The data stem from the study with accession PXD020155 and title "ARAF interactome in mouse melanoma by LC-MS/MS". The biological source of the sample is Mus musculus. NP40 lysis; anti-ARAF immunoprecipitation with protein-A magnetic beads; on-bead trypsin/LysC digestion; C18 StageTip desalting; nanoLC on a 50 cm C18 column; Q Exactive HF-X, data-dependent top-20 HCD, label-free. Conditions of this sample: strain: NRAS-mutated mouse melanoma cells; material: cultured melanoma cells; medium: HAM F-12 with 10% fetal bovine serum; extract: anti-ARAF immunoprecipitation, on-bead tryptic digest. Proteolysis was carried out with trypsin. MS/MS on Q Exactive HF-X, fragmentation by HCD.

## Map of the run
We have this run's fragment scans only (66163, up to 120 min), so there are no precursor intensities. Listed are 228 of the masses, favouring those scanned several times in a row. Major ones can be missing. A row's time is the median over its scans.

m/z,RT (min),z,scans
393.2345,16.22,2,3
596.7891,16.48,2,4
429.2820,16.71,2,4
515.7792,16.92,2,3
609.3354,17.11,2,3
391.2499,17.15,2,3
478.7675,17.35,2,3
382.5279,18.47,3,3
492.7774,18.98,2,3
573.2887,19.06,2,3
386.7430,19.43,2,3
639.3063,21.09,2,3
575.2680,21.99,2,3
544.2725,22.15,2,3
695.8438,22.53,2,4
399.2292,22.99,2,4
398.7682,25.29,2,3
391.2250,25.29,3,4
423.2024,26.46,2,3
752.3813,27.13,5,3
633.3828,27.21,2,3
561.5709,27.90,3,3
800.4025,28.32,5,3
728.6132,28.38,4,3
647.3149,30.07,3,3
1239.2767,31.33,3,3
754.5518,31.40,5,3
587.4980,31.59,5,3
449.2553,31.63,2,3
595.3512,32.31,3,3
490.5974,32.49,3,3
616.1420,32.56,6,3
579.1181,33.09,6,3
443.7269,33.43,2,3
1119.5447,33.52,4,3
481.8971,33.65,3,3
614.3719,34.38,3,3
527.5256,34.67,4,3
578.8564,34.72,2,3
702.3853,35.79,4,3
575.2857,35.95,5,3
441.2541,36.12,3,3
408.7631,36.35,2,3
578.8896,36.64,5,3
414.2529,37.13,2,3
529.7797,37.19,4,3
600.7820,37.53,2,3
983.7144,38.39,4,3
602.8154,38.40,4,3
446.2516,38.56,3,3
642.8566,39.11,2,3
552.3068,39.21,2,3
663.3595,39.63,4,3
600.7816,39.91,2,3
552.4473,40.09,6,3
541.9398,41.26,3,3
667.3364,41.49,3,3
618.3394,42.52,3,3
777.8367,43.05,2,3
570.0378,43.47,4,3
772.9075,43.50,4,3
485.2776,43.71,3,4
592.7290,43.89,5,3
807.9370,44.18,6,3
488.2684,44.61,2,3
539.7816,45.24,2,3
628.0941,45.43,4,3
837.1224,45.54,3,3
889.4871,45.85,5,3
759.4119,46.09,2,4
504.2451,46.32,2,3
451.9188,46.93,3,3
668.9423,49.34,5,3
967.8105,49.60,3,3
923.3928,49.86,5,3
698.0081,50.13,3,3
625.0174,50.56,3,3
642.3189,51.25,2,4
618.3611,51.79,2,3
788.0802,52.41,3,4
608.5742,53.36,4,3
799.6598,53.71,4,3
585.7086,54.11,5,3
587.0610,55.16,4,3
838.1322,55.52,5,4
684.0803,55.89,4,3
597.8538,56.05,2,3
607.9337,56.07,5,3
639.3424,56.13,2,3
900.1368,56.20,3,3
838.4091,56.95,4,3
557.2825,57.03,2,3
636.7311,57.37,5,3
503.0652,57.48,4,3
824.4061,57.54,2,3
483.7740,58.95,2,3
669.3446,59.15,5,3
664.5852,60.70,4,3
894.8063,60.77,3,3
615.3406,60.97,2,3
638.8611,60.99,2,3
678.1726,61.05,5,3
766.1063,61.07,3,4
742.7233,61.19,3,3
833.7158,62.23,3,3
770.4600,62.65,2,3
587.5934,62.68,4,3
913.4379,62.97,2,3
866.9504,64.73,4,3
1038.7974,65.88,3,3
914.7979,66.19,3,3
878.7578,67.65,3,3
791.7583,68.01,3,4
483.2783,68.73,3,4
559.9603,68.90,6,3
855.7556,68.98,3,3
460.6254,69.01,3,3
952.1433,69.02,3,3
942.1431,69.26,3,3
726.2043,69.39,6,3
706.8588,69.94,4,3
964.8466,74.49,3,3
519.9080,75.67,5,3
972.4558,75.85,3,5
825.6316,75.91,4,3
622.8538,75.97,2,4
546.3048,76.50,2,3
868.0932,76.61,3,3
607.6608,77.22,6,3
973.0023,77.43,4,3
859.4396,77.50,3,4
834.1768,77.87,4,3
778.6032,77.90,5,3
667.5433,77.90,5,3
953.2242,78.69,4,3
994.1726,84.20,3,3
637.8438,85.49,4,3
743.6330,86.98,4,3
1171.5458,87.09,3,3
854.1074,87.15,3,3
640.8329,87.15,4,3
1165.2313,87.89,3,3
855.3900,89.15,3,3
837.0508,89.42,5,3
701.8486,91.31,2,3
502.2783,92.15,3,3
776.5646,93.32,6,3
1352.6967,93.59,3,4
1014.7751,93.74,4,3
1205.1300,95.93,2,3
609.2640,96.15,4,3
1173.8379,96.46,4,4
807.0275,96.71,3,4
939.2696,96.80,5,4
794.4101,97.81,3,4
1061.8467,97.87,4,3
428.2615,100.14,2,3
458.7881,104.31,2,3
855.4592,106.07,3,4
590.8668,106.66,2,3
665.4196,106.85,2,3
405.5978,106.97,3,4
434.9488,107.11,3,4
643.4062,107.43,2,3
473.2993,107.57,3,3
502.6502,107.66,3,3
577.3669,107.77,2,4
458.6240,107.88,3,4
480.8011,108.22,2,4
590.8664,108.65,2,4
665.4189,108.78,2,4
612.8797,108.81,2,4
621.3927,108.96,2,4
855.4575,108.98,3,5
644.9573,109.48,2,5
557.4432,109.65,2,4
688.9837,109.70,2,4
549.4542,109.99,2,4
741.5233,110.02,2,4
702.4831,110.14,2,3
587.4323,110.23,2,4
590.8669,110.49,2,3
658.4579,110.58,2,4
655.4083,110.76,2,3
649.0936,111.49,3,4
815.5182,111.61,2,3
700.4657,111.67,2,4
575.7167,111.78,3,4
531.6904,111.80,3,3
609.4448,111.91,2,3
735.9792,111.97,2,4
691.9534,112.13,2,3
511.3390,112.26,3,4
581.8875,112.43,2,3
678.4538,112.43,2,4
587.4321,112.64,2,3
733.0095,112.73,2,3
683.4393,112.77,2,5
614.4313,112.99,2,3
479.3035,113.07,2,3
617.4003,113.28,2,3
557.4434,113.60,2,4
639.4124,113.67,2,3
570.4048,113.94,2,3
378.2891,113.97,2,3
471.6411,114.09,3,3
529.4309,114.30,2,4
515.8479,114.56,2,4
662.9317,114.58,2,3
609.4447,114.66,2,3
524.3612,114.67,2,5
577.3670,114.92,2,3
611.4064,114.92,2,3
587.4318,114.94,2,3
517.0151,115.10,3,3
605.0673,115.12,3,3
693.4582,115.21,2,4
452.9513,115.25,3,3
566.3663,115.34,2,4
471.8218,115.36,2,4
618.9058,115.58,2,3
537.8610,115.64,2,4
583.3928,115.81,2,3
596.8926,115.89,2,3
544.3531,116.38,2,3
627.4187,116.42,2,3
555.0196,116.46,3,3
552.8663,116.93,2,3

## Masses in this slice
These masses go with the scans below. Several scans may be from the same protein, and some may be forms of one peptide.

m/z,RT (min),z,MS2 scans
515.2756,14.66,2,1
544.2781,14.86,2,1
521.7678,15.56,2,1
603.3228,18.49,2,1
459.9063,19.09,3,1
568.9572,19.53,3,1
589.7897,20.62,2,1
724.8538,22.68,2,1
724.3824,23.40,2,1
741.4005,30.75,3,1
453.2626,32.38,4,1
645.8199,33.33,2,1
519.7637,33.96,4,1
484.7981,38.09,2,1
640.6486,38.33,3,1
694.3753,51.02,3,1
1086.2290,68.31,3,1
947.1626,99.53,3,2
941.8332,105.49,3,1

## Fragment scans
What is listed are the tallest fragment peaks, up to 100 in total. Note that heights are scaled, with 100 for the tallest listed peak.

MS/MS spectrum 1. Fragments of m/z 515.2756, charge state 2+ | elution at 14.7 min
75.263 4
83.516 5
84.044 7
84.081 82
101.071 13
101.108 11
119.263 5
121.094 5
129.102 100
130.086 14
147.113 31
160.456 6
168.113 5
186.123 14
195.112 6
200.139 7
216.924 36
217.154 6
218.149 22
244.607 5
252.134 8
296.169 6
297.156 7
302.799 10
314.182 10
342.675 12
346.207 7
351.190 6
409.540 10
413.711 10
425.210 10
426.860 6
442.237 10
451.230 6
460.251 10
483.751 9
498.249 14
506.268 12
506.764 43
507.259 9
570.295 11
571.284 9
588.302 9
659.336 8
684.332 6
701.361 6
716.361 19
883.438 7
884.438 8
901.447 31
Proposed sequence: KGQGAQNQAK, probability 99%
Protein: Ribosome-binding protein 1 (Rrbp1, Q99PL5)
Annotated peaks: [(84.044, "imm. Q-NH3"), (84.081, "imm. K-NH3"), (101.071, "imm. Q"), (101.108, "a1"), (129.102, "y1-H2O"), (130.086, "y1-NH3"), (147.113, "y1"), (168.113, "b2-H2O"), (186.123, "b2"), (200.139, "y2-H2O"), (218.149, "y2"), (296.169, "b3-H2O"), (297.156, "b3-NH3"), (314.182, "b3"), (342.675, "b7++"), (346.207, "y3"), (425.210, "b5-NH3"), (442.237, "b5"), (451.230, "y9++"), (460.251, "y4"), (506.268, "prec-H2O++"), (506.764, "prec-NH3++"), (570.295, "b6"), (571.284, "y5-NH3"), (588.302, "y5"), (659.336, "y6"), (684.332, "b7"), (716.361, "y7"), (883.438, "b9"), (884.438, "y9-NH3"), (901.447, "y9")]

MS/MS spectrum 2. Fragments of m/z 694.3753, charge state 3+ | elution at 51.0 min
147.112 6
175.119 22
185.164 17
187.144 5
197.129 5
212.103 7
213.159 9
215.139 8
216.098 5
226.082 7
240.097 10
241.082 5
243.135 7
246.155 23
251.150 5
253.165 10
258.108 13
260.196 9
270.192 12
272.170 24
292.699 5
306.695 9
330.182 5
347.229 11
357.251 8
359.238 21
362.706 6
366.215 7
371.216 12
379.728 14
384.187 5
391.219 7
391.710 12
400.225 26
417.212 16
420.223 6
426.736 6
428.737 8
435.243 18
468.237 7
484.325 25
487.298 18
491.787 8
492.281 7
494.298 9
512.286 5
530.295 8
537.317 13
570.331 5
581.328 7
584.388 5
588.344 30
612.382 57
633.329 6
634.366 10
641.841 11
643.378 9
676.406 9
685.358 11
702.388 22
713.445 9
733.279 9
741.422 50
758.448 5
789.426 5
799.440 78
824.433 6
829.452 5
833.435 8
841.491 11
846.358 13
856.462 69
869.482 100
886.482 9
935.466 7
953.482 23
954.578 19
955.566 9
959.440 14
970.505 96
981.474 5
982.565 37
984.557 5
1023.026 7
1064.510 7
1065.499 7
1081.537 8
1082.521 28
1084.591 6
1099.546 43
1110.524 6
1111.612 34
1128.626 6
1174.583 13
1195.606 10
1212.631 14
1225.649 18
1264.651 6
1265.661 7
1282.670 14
Proposed sequence: IRTLQEQLENGPNTQLAR, probability 99%
Protein: Ribosome-binding protein 1 (Rrbp1, Q99PL5)
Annotated peaks: [(175.119, "y1"), (187.144, "TL-CO internal"), (197.129, "TL-H2O internal"), (212.103, "PN internal"), (215.139, "TL internal"), (216.098, "NT internal"), (240.097, "QE-H2O internal"), (243.135, "LE internal"), (246.155, "y2"), (253.165, "b2-NH3"), (258.108, "QE internal"), (270.192, "b2"), (306.695, "b5++"), (359.238, "y3"), (362.706, "b6-NH3++"), (371.216, "b6++"), (391.219, "y7-H2O++"), (391.710, "y7-NH3++"), (400.225, "y7++"), (420.223, "y8-NH3++"), (426.736, "b7-NH3++"), (428.737, "y8++"), (435.243, "b7++"), (484.325, "b4"), (487.298, "y4"), (491.787, "b8++"), (570.331, "y5-H2O"), (584.388, "a5"), (588.344, "y5"), (612.382, "b5"), (633.329, "b11-NH3++"), (641.841, "b11++"), (685.358, "y6-NH3"), (702.388, "y6"), (741.422, "b6"), (799.440, "y7"), (841.491, "a7"), (856.462, "y8"), (869.482, "b7"), (953.482, "y9-NH3"), (970.505, "y9"), (982.565, "b8"), (1081.537, "y10-H2O"), (1082.521, "y10-NH3"), (1099.546, "y10"), (1111.612, "b9"), (1195.606, "y11-NH3"), (1212.631, "y11"), (1225.649, "b10"), (1264.651, "b11-H2O"), (1265.661, "b11-H2O M+1"), (1282.670, "b11")]
Another precursor seems to contribute: VLSNSGWGQTPIK, charge 2, m/z 693.87; its peaks: y1 147.112, b2 213.159, y2 260.196, y3 357.251, y6 643.378, y7 829.452, y8 886.482, y11 1174.583

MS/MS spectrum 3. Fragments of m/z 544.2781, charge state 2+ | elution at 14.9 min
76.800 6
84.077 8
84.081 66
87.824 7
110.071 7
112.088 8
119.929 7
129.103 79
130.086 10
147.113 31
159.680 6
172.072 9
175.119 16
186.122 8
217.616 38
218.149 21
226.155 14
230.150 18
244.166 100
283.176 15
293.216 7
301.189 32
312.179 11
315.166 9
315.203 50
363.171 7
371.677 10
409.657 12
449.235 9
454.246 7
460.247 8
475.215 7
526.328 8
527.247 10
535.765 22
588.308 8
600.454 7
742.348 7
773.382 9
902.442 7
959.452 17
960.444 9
Proposed sequence: KGEANQNQAK, probability 99%
Protein: Ribosome-binding protein 1 (Rrbp1, Q99PL5)
Annotated peaks: [(84.081, "imm. K-NH3"), (129.103, "y1-H2O"), (130.086, "y1-NH3"), (147.113, "y1"), (186.122, "b2"), (218.149, "y2"), (315.166, "b3"), (371.677, "b7++"), (460.247, "y4"), (535.765, "prec-NH3++"), (588.308, "y5"), (742.348, "b7"), (773.382, "y7"), (902.442, "y8"), (959.452, "y9")]

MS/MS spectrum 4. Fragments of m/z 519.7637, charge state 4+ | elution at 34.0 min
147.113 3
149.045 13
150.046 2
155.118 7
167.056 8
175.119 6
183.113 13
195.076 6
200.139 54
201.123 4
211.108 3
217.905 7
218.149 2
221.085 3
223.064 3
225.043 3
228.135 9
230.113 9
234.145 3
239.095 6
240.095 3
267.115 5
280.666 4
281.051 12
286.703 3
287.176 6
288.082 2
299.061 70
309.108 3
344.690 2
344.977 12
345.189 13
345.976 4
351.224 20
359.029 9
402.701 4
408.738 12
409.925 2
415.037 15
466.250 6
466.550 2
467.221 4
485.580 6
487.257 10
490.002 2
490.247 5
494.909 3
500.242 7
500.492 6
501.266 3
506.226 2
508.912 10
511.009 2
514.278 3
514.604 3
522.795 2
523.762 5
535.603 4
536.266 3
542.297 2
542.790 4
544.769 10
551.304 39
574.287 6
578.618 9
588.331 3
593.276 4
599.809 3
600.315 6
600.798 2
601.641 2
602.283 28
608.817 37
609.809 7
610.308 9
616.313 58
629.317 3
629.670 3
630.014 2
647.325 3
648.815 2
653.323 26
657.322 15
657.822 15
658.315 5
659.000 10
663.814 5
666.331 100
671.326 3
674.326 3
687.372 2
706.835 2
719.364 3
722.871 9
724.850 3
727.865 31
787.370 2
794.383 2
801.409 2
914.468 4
Proposed sequence: TQLERTEATLEDEQTRR, probability 99%
Protein: a variant or close relative of Ribosome-binding protein 1 (Rrbp1, Q99PL5)
Annotated peaks: [(175.119, "y1"), (230.113, "b2"), (280.666, "y4++"), (345.189, "y5++"), (402.701, "y6++"), (467.221, "y7++"), (523.762, "y8++"), (535.603, "y13+++"), (574.287, "y9++"), (578.618, "y14+++"), (600.798, "y10-H2O++"), (609.809, "y10++"), (610.308, "y10++ M+1"), (616.313, "y15+++"), (659.000, "y16+++"), (674.326, "y11++"), (724.850, "y12++"), (787.370, "y6-NH3"), (794.383, "y13-NH3++")]

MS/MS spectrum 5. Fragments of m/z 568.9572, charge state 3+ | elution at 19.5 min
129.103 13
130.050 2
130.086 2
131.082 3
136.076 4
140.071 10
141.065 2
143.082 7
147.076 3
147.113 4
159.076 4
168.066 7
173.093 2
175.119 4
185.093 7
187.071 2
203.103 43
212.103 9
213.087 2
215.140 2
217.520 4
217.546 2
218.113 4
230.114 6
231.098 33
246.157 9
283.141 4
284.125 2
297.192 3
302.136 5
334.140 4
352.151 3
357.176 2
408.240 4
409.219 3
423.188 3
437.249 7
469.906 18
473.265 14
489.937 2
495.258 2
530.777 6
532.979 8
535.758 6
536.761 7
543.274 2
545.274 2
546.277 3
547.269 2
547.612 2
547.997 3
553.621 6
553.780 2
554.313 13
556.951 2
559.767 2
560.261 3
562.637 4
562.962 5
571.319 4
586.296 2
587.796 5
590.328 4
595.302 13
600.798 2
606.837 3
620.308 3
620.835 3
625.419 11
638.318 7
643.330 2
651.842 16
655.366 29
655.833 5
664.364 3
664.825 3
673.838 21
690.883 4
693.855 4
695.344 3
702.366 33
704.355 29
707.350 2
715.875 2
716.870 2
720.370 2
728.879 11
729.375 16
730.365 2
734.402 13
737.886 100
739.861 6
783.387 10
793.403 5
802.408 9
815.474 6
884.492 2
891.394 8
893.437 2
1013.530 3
Proposed sequence: TEATLEDEQTRRQK, probability 99%
Protein: a variant or close relative of Ribosome-binding protein 1 (Rrbp1, Q99PL5)
Annotated peaks: [(129.103, "y1-H2O"), (130.086, "y1-NH3"), (147.113, "y1"), (173.093, "AT internal"), (203.103, "a2"), (212.103, "QT-H2O internal"), (213.087, "b2-H2O"), (215.140, "TL internal"), (230.114, "QT internal"), (231.098, "b2"), (284.125, "b3-H2O"), (302.136, "b3"), (473.265, "y7++"), (530.777, "y8++"), (586.296, "y9-H2O++"), (595.302, "y9++"), (643.330, "y10-NH3++"), (651.842, "y10++"), (693.855, "y11-NH3++"), (702.366, "y11++"), (728.879, "y12-H2O++"), (729.375, "y12-NH3++"), (737.886, "y12++"), (793.403, "y13-H2O++"), (802.408, "y13++")]

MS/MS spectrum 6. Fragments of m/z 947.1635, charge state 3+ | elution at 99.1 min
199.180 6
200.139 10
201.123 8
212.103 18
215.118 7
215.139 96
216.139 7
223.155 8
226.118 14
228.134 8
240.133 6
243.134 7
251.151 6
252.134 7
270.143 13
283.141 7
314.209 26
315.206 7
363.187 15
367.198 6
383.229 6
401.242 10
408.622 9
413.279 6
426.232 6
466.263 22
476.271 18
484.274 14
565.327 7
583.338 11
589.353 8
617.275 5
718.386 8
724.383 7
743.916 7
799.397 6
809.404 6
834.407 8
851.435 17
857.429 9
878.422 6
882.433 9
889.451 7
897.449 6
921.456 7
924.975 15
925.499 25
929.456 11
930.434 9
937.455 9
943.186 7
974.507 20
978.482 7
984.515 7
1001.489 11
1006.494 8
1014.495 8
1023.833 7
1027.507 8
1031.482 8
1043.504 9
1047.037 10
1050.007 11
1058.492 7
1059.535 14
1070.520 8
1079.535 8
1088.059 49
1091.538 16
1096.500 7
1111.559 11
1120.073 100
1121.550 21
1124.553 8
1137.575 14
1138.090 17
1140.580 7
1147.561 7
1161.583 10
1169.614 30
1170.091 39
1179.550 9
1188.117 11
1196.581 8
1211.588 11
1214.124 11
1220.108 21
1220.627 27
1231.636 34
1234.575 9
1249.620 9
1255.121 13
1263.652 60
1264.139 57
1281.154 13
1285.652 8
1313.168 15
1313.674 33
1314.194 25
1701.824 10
Proposed sequence: TLVSTVGSM(ox)VFSEGEAQRLIEILSEK, probability 90%
Protein: Ribosome-binding protein 1 (Rrbp1, Q99PL5)
Annotated peaks: [(215.139, "b2"), (314.209, "b3"), (363.187, "y3"), (383.229, "b4-H2O"), (401.242, "b4"), (476.271, "y4"), (484.274, "b5-H2O"), (583.338, "b6-H2O"), (589.353, "y5"), (718.386, "y6"), (924.975, "y16++"), (974.507, "y17++"), (1088.059, "y20-CH4SO++"), (1091.538, "y19++"), (1111.559, "y20-NH3++"), (1120.073, "y20++"), (1169.614, "y21++"), (1188.117, "y22-CH4SO++"), (1211.588, "y22-NH3++"), (1220.108, "y22++"), (1231.636, "y23-CH4SO++"), (1255.121, "y23-NH3++"), (1263.652, "y23++"), (1313.168, "y24++"), (1313.674, "y24++ M+1")]

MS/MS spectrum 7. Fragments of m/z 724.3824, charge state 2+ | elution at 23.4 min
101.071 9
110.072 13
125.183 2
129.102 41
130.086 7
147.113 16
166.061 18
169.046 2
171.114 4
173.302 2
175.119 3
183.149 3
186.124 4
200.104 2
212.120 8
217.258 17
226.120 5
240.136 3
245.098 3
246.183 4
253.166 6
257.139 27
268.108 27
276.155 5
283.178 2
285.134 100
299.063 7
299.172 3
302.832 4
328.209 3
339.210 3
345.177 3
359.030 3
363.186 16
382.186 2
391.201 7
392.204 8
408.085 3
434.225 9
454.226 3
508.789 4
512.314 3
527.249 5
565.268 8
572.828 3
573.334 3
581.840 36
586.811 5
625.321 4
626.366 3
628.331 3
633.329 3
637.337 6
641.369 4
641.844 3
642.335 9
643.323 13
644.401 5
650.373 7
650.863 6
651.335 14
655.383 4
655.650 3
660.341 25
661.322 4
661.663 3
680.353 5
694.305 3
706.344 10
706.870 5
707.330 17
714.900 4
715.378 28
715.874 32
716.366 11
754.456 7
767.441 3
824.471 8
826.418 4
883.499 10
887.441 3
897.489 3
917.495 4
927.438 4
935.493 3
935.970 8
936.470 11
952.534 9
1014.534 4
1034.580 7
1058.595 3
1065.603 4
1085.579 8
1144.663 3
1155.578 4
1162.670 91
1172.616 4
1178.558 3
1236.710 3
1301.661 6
Proposed sequence: LRELNKEMASEK, probability 99%
Protein: Ribosome-binding protein 1 (Rrbp1, Q99PL5)
Annotated peaks: [(129.102, "y1-H2O"), (130.086, "y1-NH3"), (147.113, "y1"), (253.166, "b2-NH3"), (276.155, "y2"), (345.177, "y3-H2O"), (363.186, "y3"), (434.225, "y4"), (512.314, "b4"), (565.268, "y5"), (586.811, "b10++"), (626.366, "b5"), (642.335, "b11-H2O++"), (651.335, "b11++"), (694.305, "y6"), (715.378, "prec-H2O++"), (715.874, "prec-NH3++"), (754.456, "b6"), (883.499, "b7"), (1014.534, "b8"), (1085.579, "b9"), (1155.578, "b10-NH3"), (1172.616, "b10"), (1178.558, "y10"), (1301.661, "b11")]

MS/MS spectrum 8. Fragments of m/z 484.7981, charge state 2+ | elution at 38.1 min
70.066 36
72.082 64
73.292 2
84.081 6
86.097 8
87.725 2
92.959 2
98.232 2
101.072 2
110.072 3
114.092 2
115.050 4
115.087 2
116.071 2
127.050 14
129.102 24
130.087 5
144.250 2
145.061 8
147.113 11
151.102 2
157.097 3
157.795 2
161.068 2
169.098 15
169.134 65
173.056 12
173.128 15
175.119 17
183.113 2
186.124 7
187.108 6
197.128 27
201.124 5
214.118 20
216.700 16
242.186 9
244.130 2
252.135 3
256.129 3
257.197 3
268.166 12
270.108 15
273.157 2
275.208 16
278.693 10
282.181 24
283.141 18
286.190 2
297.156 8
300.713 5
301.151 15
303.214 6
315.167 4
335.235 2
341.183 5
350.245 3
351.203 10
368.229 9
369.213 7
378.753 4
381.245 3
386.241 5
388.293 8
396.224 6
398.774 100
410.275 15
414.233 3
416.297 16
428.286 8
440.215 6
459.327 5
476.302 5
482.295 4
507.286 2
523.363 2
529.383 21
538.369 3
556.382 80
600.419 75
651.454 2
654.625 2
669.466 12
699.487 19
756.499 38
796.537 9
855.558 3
Proposed sequence: GDPVAILKR, probability 99%
Protein: Ribosome-binding protein 1 (Rrbp1, Q99PL5)
Annotated peaks: [(70.066, "imm. P"), (72.082, "imm. V"), (84.081, "imm. K-NH3"), (86.097, "imm. L/I"), (145.061, "a2"), (173.056, "b2"), (175.119, "y1"), (268.166, "PVA internal"), (270.108, "b3"), (286.190, "y2-NH3"), (300.713, "y5++"), (303.214, "y2"), (350.245, "y6++"), (398.774, "y7++"), (416.297, "y3"), (440.215, "b5"), (529.383, "y4"), (600.419, "y5"), (699.487, "y6"), (796.537, "y7")]
Another precursor seems to contribute: GGVSLPALKK, charge 2, m/z 485.31; its peaks: b2 115.050, y1 147.113, b3 214.118, y2 275.208, b4 301.151, y3 388.293, b5 414.233, y4 459.327, y5 556.382, y6 669.466, y7 756.499

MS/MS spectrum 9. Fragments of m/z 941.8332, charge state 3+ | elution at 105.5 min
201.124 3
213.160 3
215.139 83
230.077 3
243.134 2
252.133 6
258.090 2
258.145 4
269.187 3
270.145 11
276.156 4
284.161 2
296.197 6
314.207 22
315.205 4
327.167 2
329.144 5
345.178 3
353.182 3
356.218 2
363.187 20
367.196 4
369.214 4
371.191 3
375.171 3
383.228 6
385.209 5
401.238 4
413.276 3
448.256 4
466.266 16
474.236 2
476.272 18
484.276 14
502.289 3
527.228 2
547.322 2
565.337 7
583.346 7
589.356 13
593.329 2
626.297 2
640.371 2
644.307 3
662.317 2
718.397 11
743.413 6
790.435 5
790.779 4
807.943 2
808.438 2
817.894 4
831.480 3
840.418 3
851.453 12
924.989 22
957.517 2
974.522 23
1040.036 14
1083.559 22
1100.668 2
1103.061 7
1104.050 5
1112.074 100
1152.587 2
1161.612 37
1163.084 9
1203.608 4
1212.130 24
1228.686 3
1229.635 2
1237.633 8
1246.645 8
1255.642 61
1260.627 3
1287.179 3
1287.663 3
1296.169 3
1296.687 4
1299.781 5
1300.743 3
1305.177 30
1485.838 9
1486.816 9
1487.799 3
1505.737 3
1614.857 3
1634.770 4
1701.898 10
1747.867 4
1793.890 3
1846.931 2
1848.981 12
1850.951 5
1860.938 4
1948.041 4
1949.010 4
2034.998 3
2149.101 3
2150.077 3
Relative to scan 6, this peptide measures about 15.99 Da lighter. Shared peaks include scan 6's b3, b4, y3, y4, y5, y6, y16++ and y17++. Shifted by that mass, divided by the ion's charge: that scan's y19++ to 1083.559, y20++ to 1112.074, y21++ to 1161.612, y22++ to 1212.130, y23++ to 1255.642.
Proposed sequence: TLVSTVGSMVFSEGEAQRLIEILSEK, probability 99%
Protein: Ribosome-binding protein 1 (Rrbp1, Q99PL5)
Annotated peaks: [(201.124, "TV internal"), (213.160, "LV internal"), (215.139, "b2"), (243.134, "IE internal"), (258.145, "y2-H2O"), (276.156, "y2"), (296.197, "b3-H2O"), (314.207, "b3"), (329.144, "EAQ internal"), (345.178, "y3-H2O"), (356.218, "LIE internal"), (363.187, "y3"), (375.171, "VGSM internal"), (383.228, "b4-H2O"), (401.238, "b4"), (476.272, "y4"), (484.276, "b5-H2O"), (502.289, "b5"), (583.346, "b6-H2O"), (589.356, "y5"), (640.371, "b7-H2O"), (718.397, "y6"), (743.413, "y13++"), (807.943, "y14++"), (808.438, "y14++ M+1"), (831.480, "y7"), (851.453, "y15++"), (924.989, "y16++"), (957.517, "b10-H2O"), (974.522, "y17++"), (1040.036, "y18++"), (1083.559, "y19++"), (1100.668, "y9"), (1103.061, "y20-H2O++"), (1112.074, "y20++"), (1152.587, "y21-H2O++"), (1161.612, "y21++"), (1203.608, "y22-NH3++"), (1212.130, "y22++"), (1246.645, "y23-H2O++"), (1255.642, "y23++"), (1296.169, "y24-H2O++"), (1299.781, "y11"), (1305.177, "y24++"), (1485.838, "y13"), (1614.857, "y14"), (1701.898, "y15"), (1848.981, "y16"), (1948.041, "y17"), (2149.101, "y19-NH3")]

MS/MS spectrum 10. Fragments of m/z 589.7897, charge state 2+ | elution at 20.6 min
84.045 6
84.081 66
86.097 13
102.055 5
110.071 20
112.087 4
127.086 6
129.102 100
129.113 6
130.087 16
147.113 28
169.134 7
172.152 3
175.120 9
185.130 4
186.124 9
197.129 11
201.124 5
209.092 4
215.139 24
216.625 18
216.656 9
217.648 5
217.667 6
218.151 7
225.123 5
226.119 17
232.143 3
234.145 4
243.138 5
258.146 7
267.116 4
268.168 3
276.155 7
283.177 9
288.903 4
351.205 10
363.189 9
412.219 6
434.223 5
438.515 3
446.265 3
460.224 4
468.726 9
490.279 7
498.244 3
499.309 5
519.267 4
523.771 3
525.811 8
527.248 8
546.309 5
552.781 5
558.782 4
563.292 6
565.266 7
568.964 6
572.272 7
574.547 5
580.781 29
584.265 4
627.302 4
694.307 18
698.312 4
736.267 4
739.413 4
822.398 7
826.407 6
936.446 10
Compared with scan 7, this peptide measures about 269.19 Da lighter. The peaks in common include that scan's y1, y2, y3, y4, y5 and y6.
Proposed sequence: ELNKEMASEK, probability 99%
Protein: Ribosome-binding protein 1 (Rrbp1, Q99PL5)
Annotated peaks: [(84.045, "imm. E-H2O"), (84.081, "imm. K-NH3"), (86.097, "imm. L/I"), (102.055, "a1"), (129.102, "y1-H2O"), (130.087, "y1-NH3"), (147.113, "y1"), (215.139, "a2"), (225.123, "b2-H2O"), (243.138, "b2"), (258.146, "y2-H2O"), (276.155, "y2"), (363.189, "y3"), (434.223, "y4"), (460.224, "KEMA internal"), (468.726, "y8++"), (565.266, "y5"), (580.781, "prec-H2O++"), (694.307, "y6"), (822.398, "y7"), (936.446, "y8")]

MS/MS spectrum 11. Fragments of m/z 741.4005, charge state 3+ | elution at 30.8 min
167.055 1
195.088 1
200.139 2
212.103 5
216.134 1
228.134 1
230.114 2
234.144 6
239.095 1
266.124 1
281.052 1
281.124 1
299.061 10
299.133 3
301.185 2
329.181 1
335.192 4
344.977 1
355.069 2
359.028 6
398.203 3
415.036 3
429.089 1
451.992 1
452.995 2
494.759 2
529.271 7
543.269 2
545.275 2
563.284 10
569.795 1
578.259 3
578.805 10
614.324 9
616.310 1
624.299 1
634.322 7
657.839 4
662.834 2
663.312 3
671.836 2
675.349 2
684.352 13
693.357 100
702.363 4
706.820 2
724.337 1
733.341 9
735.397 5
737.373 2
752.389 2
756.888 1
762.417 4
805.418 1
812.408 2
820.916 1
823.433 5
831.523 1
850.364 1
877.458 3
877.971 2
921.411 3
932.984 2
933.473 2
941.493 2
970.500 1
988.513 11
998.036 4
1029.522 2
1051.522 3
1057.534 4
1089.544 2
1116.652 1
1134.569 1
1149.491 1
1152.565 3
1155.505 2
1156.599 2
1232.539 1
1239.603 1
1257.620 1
Proposed sequence: QVLQLQASHKESEEALQKR, probability 90%
Protein: Ribosome-binding protein 1 (Rrbp1, Q99PL5)
Annotated peaks: [(200.139, "a2"), (228.134, "b2"), (494.759, "b9-NH3++"), (545.275, "y9++"), (675.349, "b12++"), (735.397, "prec-H2O+++"), (756.888, "y13++"), (812.408, "y14-NH3++"), (820.916, "y14++"), (877.458, "y15++"), (932.984, "y16-NH3++"), (941.493, "y16++"), (988.513, "b9-NH3"), (998.036, "y17++"), (1089.544, "y9")]

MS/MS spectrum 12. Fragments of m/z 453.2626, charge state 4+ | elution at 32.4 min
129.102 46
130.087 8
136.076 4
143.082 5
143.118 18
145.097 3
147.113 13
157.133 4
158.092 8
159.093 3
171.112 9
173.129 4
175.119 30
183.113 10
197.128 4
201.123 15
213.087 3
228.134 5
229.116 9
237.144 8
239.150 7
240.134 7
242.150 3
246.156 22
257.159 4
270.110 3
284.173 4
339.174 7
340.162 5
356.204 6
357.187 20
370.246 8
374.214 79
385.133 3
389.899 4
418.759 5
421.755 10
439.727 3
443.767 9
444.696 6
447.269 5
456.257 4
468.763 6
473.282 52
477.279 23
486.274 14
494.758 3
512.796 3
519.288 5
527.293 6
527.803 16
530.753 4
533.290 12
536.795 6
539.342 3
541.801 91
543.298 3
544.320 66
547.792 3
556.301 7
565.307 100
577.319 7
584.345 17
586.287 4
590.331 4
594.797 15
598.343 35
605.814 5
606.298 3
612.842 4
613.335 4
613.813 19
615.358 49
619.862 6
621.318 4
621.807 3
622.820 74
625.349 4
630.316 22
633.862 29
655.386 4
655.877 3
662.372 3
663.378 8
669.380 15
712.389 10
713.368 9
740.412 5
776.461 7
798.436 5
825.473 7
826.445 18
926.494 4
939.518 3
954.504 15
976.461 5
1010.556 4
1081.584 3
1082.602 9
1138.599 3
Proposed sequence: KQLVAREQEIAAVQAR, probability 99%
Protein: Ribosome-binding protein 1 (Rrbp1, Q99PL5)
Annotated peaks: [(143.082, "AA internal"), (143.118, "VA-CO internal"), (158.092, "y1-NH3"), (171.112, "VA internal"), (175.119, "y1"), (228.134, "VQ internal"), (237.144, "y4++"), (239.150, "b2-H2O"), (240.134, "b2-NH3"), (242.150, "QL internal"), (246.156, "y2"), (257.159, "b2"), (356.204, "y3-H2O"), (357.187, "y3-NH3"), (370.246, "b3"), (374.214, "y3"), (456.257, "y4-NH3"), (468.763, "b8-NH3++"), (473.282, "y4"), (477.279, "b8++"), (527.293, "y5-NH3"), (533.290, "b9-NH3++"), (541.801, "b9++"), (544.320, "y5"), (598.343, "b10++"), (615.358, "y6"), (625.349, "b11-NH3++"), (633.862, "b11++"), (669.380, "b12++"), (712.389, "y13-NH3++"), (1082.602, "b9")]

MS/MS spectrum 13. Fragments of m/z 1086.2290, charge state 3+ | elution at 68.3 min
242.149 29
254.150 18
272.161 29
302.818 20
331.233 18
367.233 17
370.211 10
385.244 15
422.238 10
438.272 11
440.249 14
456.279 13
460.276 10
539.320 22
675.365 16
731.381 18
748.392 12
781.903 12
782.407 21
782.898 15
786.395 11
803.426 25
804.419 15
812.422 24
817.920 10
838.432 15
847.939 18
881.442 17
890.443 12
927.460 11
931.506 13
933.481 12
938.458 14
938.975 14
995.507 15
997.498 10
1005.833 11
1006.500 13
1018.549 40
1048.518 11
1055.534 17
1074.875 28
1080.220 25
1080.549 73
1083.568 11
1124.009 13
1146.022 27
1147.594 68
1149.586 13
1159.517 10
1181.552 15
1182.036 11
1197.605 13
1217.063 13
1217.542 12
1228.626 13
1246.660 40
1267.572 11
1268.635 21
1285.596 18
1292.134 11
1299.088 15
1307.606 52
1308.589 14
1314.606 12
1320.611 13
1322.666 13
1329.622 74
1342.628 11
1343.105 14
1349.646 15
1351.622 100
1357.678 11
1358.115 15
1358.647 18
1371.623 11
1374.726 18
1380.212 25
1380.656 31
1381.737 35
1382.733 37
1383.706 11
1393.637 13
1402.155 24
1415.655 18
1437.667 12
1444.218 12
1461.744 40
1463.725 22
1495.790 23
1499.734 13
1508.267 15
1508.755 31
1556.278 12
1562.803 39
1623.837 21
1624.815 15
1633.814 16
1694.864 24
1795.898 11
Proposed sequence: LQQENSILRDALNQATSQVESKQNTELAK, probability 99%
Protein: Ribosome-binding protein 1 (Rrbp1, Q99PL5)
Annotated peaks: [(242.149, "b2"), (272.161, "y5-H2O++"), (331.233, "y3"), (370.211, "b3"), (460.276, "y4"), (675.365, "y6"), (731.381, "y13++"), (748.392, "b13++"), (781.903, "y14++"), (782.407, "y14++ M+1"), (786.395, "y7-NH3"), (803.426, "y7"), (812.422, "b14++"), (847.939, "b15++"), (881.442, "y16++"), (931.506, "y8"), (933.481, "b17-NH3++"), (938.458, "y17++"), (997.498, "b18-NH3++"), (1018.549, "y9"), (1055.534, "b19++"), (1080.220, "prec-H2O+++"), (1080.549, "prec-NH3+++"), (1147.594, "y10"), (1197.605, "b10"), (1246.660, "y11"), (1268.635, "b11"), (1357.678, "y12-NH3"), (1374.726, "y12"), (1381.737, "b12"), (1382.733, "b12 M+1"), (1444.218, "y26++"), (1461.744, "y13"), (1463.725, "b26++"), (1495.790, "b13"), (1499.734, "y27-NH3++"), (1508.267, "y27++"), (1562.803, "y14"), (1623.837, "b14"), (1633.814, "y15"), (1694.864, "b15"), (1795.898, "b16")]

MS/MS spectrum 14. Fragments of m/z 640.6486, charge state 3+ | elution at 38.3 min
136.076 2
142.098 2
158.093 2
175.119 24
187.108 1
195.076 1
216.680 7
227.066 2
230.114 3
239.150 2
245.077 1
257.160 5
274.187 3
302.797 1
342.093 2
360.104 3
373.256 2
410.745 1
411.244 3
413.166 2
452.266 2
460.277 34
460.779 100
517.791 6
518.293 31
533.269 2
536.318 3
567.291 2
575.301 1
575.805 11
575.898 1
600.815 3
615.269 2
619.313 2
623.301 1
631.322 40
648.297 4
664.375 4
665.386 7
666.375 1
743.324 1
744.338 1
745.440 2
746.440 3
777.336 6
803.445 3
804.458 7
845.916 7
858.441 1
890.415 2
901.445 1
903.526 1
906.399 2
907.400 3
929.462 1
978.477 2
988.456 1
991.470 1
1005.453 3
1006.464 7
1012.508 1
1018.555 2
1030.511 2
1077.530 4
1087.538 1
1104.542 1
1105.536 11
Proposed sequence: TQLERTEATLEDEQTR, probability 90%
Protein: a variant or close relative of Ribosome-binding protein 1 (Rrbp1, Q99PL5)
Annotated peaks: [(158.093, "y1-NH3"), (175.119, "y1"), (230.114, "b2"), (533.269, "y4"), (648.297, "y5"), (777.336, "y6"), (845.916, "y14++"), (858.441, "b7"), (890.415, "y7"), (901.445, "y15-NH3++"), (929.462, "b8"), (991.470, "y8"), (1012.508, "b9-H2O"), (1030.511, "b9")]
Another precursor seems to contribute: EDDVRQYVVR, charge 2, m/z 639.82; its peaks: b2 245.077, y2 274.187, b3 360.104, y3 373.256, y4 536.318, y5 664.375, b7 906.399

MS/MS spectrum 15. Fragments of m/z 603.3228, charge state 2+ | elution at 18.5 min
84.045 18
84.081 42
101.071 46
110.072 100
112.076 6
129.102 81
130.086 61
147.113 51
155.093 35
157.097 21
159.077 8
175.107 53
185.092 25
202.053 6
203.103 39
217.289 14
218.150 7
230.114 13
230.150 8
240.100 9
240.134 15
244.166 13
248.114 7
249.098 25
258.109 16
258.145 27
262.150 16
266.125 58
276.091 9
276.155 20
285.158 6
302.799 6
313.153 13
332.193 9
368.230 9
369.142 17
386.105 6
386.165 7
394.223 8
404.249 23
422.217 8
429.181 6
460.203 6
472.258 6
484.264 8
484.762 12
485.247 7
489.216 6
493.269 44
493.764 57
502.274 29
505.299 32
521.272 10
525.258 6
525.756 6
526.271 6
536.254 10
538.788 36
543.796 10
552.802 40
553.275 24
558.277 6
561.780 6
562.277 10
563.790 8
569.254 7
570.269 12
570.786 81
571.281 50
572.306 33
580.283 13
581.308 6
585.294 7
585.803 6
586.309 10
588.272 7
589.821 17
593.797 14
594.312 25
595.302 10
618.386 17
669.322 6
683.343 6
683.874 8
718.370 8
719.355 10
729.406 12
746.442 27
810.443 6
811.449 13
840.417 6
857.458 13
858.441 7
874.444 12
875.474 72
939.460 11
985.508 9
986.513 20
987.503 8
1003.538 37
Proposed sequence: TTQEQLTKEK, probability 99%
Protein: Ribosome-binding protein 1 (Rrbp1, Q99PL5)
Annotated peaks: [(84.045, "imm. E-H2O"), (84.081, "imm. K-NH3"), (101.071, "imm. Q"), (129.102, "y1-H2O"), (130.086, "y1-NH3"), (147.113, "y1"), (175.107, "a2"), (185.092, "b2-H2O"), (203.103, "b2"), (258.145, "y2-H2O"), (276.155, "y2"), (313.153, "b3-H2O"), (386.165, "QEQ internal"), (404.249, "y3"), (460.203, "b4"), (493.269, "y8-H2O++"), (493.764, "y8-NH3++"), (502.274, "y8++"), (505.299, "y4"), (521.272, "b9-H2O++"), (543.796, "y9-H2O++"), (552.802, "y9++"), (594.312, "prec-H2O++"), (618.386, "y5"), (683.343, "b6-H2O"), (729.406, "y6-NH3"), (746.442, "y6"), (875.474, "y7"), (986.513, "y8-NH3"), (1003.538, "y8")]

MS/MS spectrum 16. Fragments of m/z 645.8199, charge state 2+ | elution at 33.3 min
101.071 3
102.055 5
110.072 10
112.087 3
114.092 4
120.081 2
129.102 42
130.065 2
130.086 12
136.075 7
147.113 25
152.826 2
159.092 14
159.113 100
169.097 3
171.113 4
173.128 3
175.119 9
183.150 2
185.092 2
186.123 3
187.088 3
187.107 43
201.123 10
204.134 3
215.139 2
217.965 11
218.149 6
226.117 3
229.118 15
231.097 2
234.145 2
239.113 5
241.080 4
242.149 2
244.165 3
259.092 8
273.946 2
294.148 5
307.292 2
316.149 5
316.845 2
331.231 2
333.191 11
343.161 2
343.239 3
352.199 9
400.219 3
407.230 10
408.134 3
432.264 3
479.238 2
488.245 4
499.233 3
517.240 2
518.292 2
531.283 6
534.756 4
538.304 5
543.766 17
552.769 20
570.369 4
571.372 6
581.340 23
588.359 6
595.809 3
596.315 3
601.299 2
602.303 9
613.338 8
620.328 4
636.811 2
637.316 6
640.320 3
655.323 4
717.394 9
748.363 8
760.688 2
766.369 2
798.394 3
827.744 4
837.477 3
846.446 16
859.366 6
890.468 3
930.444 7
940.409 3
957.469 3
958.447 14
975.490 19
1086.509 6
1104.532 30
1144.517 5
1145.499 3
Proposed sequence: SVEEEERVWK, probability 99%
Protein: Ribosome-binding protein 1 (Rrbp1, Q99PL5)
Annotated peaks: [(102.055, "imm. E"), (112.087, "imm. R-NH3"), (129.102, "y1-H2O"), (130.086, "y1-NH3"), (147.113, "y1"), (159.092, "imm. W"), (159.113, "a2"), (169.097, "b2-H2O"), (187.107, "b2"), (201.123, "VE-CO internal"), (229.118, "VE internal"), (231.097, "EE-CO internal"), (241.080, "EE-H2O internal"), (259.092, "EE internal"), (316.149, "b3"), (333.191, "y2"), (432.264, "y3"), (479.238, "y7-H2O++"), (488.245, "y7++"), (543.766, "y8-H2O++"), (552.769, "y8++"), (588.359, "y4"), (602.303, "y9++"), (636.811, "prec-H2O++"), (717.394, "y5"), (846.446, "y6"), (957.469, "y7-H2O"), (958.447, "b8"), (975.490, "y7"), (1086.509, "y8-H2O"), (1104.532, "y8"), (1144.517, "b9")]

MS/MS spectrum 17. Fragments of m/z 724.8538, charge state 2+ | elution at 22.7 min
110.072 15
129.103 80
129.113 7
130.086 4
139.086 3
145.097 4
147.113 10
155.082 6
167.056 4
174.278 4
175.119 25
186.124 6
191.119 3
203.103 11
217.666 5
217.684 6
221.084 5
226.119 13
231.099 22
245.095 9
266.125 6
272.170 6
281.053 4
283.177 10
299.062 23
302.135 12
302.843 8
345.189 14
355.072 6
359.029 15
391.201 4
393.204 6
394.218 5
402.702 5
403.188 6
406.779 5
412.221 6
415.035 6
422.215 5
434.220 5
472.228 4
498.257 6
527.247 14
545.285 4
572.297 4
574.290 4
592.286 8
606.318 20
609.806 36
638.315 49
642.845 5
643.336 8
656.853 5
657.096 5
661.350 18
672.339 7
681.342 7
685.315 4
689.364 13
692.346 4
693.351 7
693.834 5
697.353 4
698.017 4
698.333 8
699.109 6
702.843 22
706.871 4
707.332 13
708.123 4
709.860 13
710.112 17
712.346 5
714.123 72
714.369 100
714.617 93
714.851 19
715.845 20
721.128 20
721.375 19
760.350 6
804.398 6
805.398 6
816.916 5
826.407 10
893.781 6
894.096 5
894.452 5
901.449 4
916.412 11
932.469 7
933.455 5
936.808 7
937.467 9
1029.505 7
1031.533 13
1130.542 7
Compared with scan 5, this peptide measures about 256.16 Da lighter. Shared peaks include that scan's b2 and b3. Shifted by that mass, divided by the ion's charge: that scan's y8++ to 402.702 (y6++ here), y11++ to 574.290 (y9++ here), y12++ to 609.806 (y10++ here).
Proposed sequence: TEATLEDEQTRR, probability 99%
Protein: a variant or close relative of Ribosome-binding protein 1 (Rrbp1, Q99PL5)
Annotated peaks: [(129.113, "imm. R"), (175.119, "y1"), (203.103, "a2"), (231.099, "b2"), (302.135, "b3"), (402.702, "y6++"), (403.188, "b4"), (498.257, "b5-H2O"), (574.290, "y9++"), (609.806, "y10++"), (672.339, "y5-NH3"), (689.364, "y5"), (715.845, "prec-H2O++"), (760.350, "b7"), (804.398, "y6"), (805.398, "y6 M+1"), (916.412, "y7-NH3"), (933.455, "y7"), (1029.505, "y8-NH3"), (1130.542, "y9-NH3")]

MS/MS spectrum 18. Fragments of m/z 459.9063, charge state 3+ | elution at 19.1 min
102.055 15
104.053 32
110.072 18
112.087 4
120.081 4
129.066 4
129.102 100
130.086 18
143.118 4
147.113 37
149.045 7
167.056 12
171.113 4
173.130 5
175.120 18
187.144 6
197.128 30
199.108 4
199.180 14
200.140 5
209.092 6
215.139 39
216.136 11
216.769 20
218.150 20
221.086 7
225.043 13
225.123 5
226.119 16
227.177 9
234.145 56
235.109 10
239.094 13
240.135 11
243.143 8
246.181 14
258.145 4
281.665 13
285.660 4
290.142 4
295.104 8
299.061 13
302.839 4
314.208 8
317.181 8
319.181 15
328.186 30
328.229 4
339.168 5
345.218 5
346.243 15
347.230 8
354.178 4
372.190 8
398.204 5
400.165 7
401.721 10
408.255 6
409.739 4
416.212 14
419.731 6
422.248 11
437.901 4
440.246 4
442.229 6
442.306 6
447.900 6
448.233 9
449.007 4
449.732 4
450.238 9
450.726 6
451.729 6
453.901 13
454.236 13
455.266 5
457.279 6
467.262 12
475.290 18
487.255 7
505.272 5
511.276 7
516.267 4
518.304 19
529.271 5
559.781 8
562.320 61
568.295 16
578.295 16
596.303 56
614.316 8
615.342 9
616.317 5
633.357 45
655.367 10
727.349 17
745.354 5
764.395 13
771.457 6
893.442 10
Compared with scan 10, the neutral mass is about 199.13 Da heavier. The peaks in common include scan 10's y1. Shifted by that mass: that scan's y2 to 475.290 (y4 here), y3 to 562.320 (y5 here), y4 to 633.357 (y6 here), y5 to 764.395 (y7 here), y6 to 893.442 (y8 here).
Proposed sequence: ELNKEMASEKAK, probability 99%
Protein: Ribosome-binding protein 1 (Rrbp1, Q99PL5)
Annotated peaks: [(102.055, "a1"), (104.053, "imm. M"), (129.102, "y1-H2O"), (130.086, "y1-NH3"), (147.113, "y1"), (200.140, "y2-H2O"), (215.139, "a2"), (218.150, "y2"), (225.123, "b2-H2O"), (240.135, "KE-H2O internal"), (243.143, "b4++"), (258.145, "KE internal"), (281.665, "y5++"), (317.181, "y6++"), (339.168, "b3-H2O"), (346.243, "y3"), (354.178, "NKE-H2O internal"), (372.190, "NKE internal"), (416.212, "ASEK internal"), (453.901, "prec-H2O+++"), (454.236, "prec-NH3+++"), (457.279, "y4-H2O"), (467.262, "b4-H2O"), (475.290, "y4"), (511.276, "y9++"), (559.781, "y10-NH3++"), (562.320, "y5"), (568.295, "y10++"), (596.303, "b5-H2O"), (614.316, "b5"), (615.342, "y6-H2O"), (616.317, "y11-NH3++"), (633.357, "y6"), (727.349, "b6-H2O"), (745.354, "b6"), (764.395, "y7"), (893.442, "y8")]

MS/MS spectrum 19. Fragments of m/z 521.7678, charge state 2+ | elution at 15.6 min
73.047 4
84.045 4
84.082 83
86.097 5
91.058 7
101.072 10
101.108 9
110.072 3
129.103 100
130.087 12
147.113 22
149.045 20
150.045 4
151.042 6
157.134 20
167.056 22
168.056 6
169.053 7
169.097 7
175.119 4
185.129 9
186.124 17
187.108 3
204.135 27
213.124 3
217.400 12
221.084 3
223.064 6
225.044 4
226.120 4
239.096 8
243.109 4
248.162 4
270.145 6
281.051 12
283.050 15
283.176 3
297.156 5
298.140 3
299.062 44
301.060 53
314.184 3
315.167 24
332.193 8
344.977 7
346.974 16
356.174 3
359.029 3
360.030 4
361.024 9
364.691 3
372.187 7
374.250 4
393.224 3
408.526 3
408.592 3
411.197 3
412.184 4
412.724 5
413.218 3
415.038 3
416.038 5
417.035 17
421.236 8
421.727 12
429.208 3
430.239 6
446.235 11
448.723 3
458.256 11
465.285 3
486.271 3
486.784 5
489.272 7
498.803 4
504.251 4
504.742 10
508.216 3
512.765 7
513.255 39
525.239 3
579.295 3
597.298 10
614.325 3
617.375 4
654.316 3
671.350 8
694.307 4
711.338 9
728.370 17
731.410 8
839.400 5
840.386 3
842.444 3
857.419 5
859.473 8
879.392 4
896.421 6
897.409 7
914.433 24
Proposed sequence: KGEGPQNQGK, probability 99%
Protein: Ribosome-binding protein 1 (Rrbp1, Q99PL5)
Annotated peaks: [(84.045, "imm. E-H2O"), (84.082, "imm. K-NH3"), (101.072, "imm. Q"), (101.108, "a1"), (129.103, "y1-H2O"), (130.087, "y1-NH3"), (147.113, "y1"), (169.097, "b2-NH3"), (186.124, "b2"), (187.108, "y2-NH3"), (204.135, "y2"), (226.120, "b5-H2O++"), (297.156, "b3-H2O"), (298.140, "b3-NH3"), (314.184, "y3-H2O"), (315.167, "b3"), (332.193, "y3"), (356.174, "b7++"), (364.691, "y7++"), (372.187, "b4"), (411.197, "b8-H2O++"), (412.184, "EGPQ internal"), (429.208, "y8++"), (446.235, "y4"), (448.723, "b9++"), (512.765, "prec-H2O++"), (513.255, "prec-NH3++"), (525.239, "PQNQG internal"), (579.295, "b6-H2O"), (597.298, "b6"), (654.316, "y6-NH3"), (671.350, "y6"), (694.307, "b7-NH3"), (711.338, "b7"), (728.370, "y7"), (839.400, "b8"), (840.386, "y8-NH3"), (857.419, "y8"), (879.392, "b9-NH3"), (896.421, "b9"), (897.409, "y9-NH3"), (914.433, "y9")]

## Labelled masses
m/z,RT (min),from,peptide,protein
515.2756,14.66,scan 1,KGQGAQNQAK,Rrbp1
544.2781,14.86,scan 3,KGEANQNQAK,Rrbp1
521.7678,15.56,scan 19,KGEGPQNQGK,Rrbp1
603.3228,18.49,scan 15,TTQEQLTKEK,Rrbp1
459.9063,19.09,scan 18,ELNKEMASEKAK,Rrbp1
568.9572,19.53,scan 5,TEATLEDEQTRRQK,a variant or close relative of Rrbp1
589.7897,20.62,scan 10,ELNKEMASEK,Rrbp1
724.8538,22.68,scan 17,TEATLEDEQTRR,a variant or close relative of Rrbp1
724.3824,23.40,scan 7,LRELNKEMASEK,Rrbp1
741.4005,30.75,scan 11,QVLQLQASHKESEEALQKR,Rrbp1
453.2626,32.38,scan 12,KQLVAREQEIAAVQAR,Rrbp1
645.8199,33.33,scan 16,SVEEEERVWK,Rrbp1
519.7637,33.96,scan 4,TQLERTEATLEDEQTRR,a variant or close relative of Rrbp1
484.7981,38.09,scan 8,GDPVAILKR,Rrbp1
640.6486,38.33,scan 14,TQLERTEATLEDEQTR,a variant or close relative of Rrbp1
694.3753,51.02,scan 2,IRTLQEQLENGPNTQLAR,Rrbp1
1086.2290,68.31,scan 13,LQQENSILRDALNQATSQVESKQNTELAK,Rrbp1
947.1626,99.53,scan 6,TLVSTVGSM(ox)VFSEGEAQRLIEILSEK,Rrbp1
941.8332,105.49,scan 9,TLVSTVGSMVFSEGEAQRLIEILSEK,Rrbp1

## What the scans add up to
- Scans 1, 2, 3, 4, 5, 6, 7, 8, 9, 10, 11, 12, 13, 14, 15, 16, 17, 18 and 19: 18 peptides of Ribosome-binding protein 1 (Rrbp1, Q99PL5) or of its close relatives.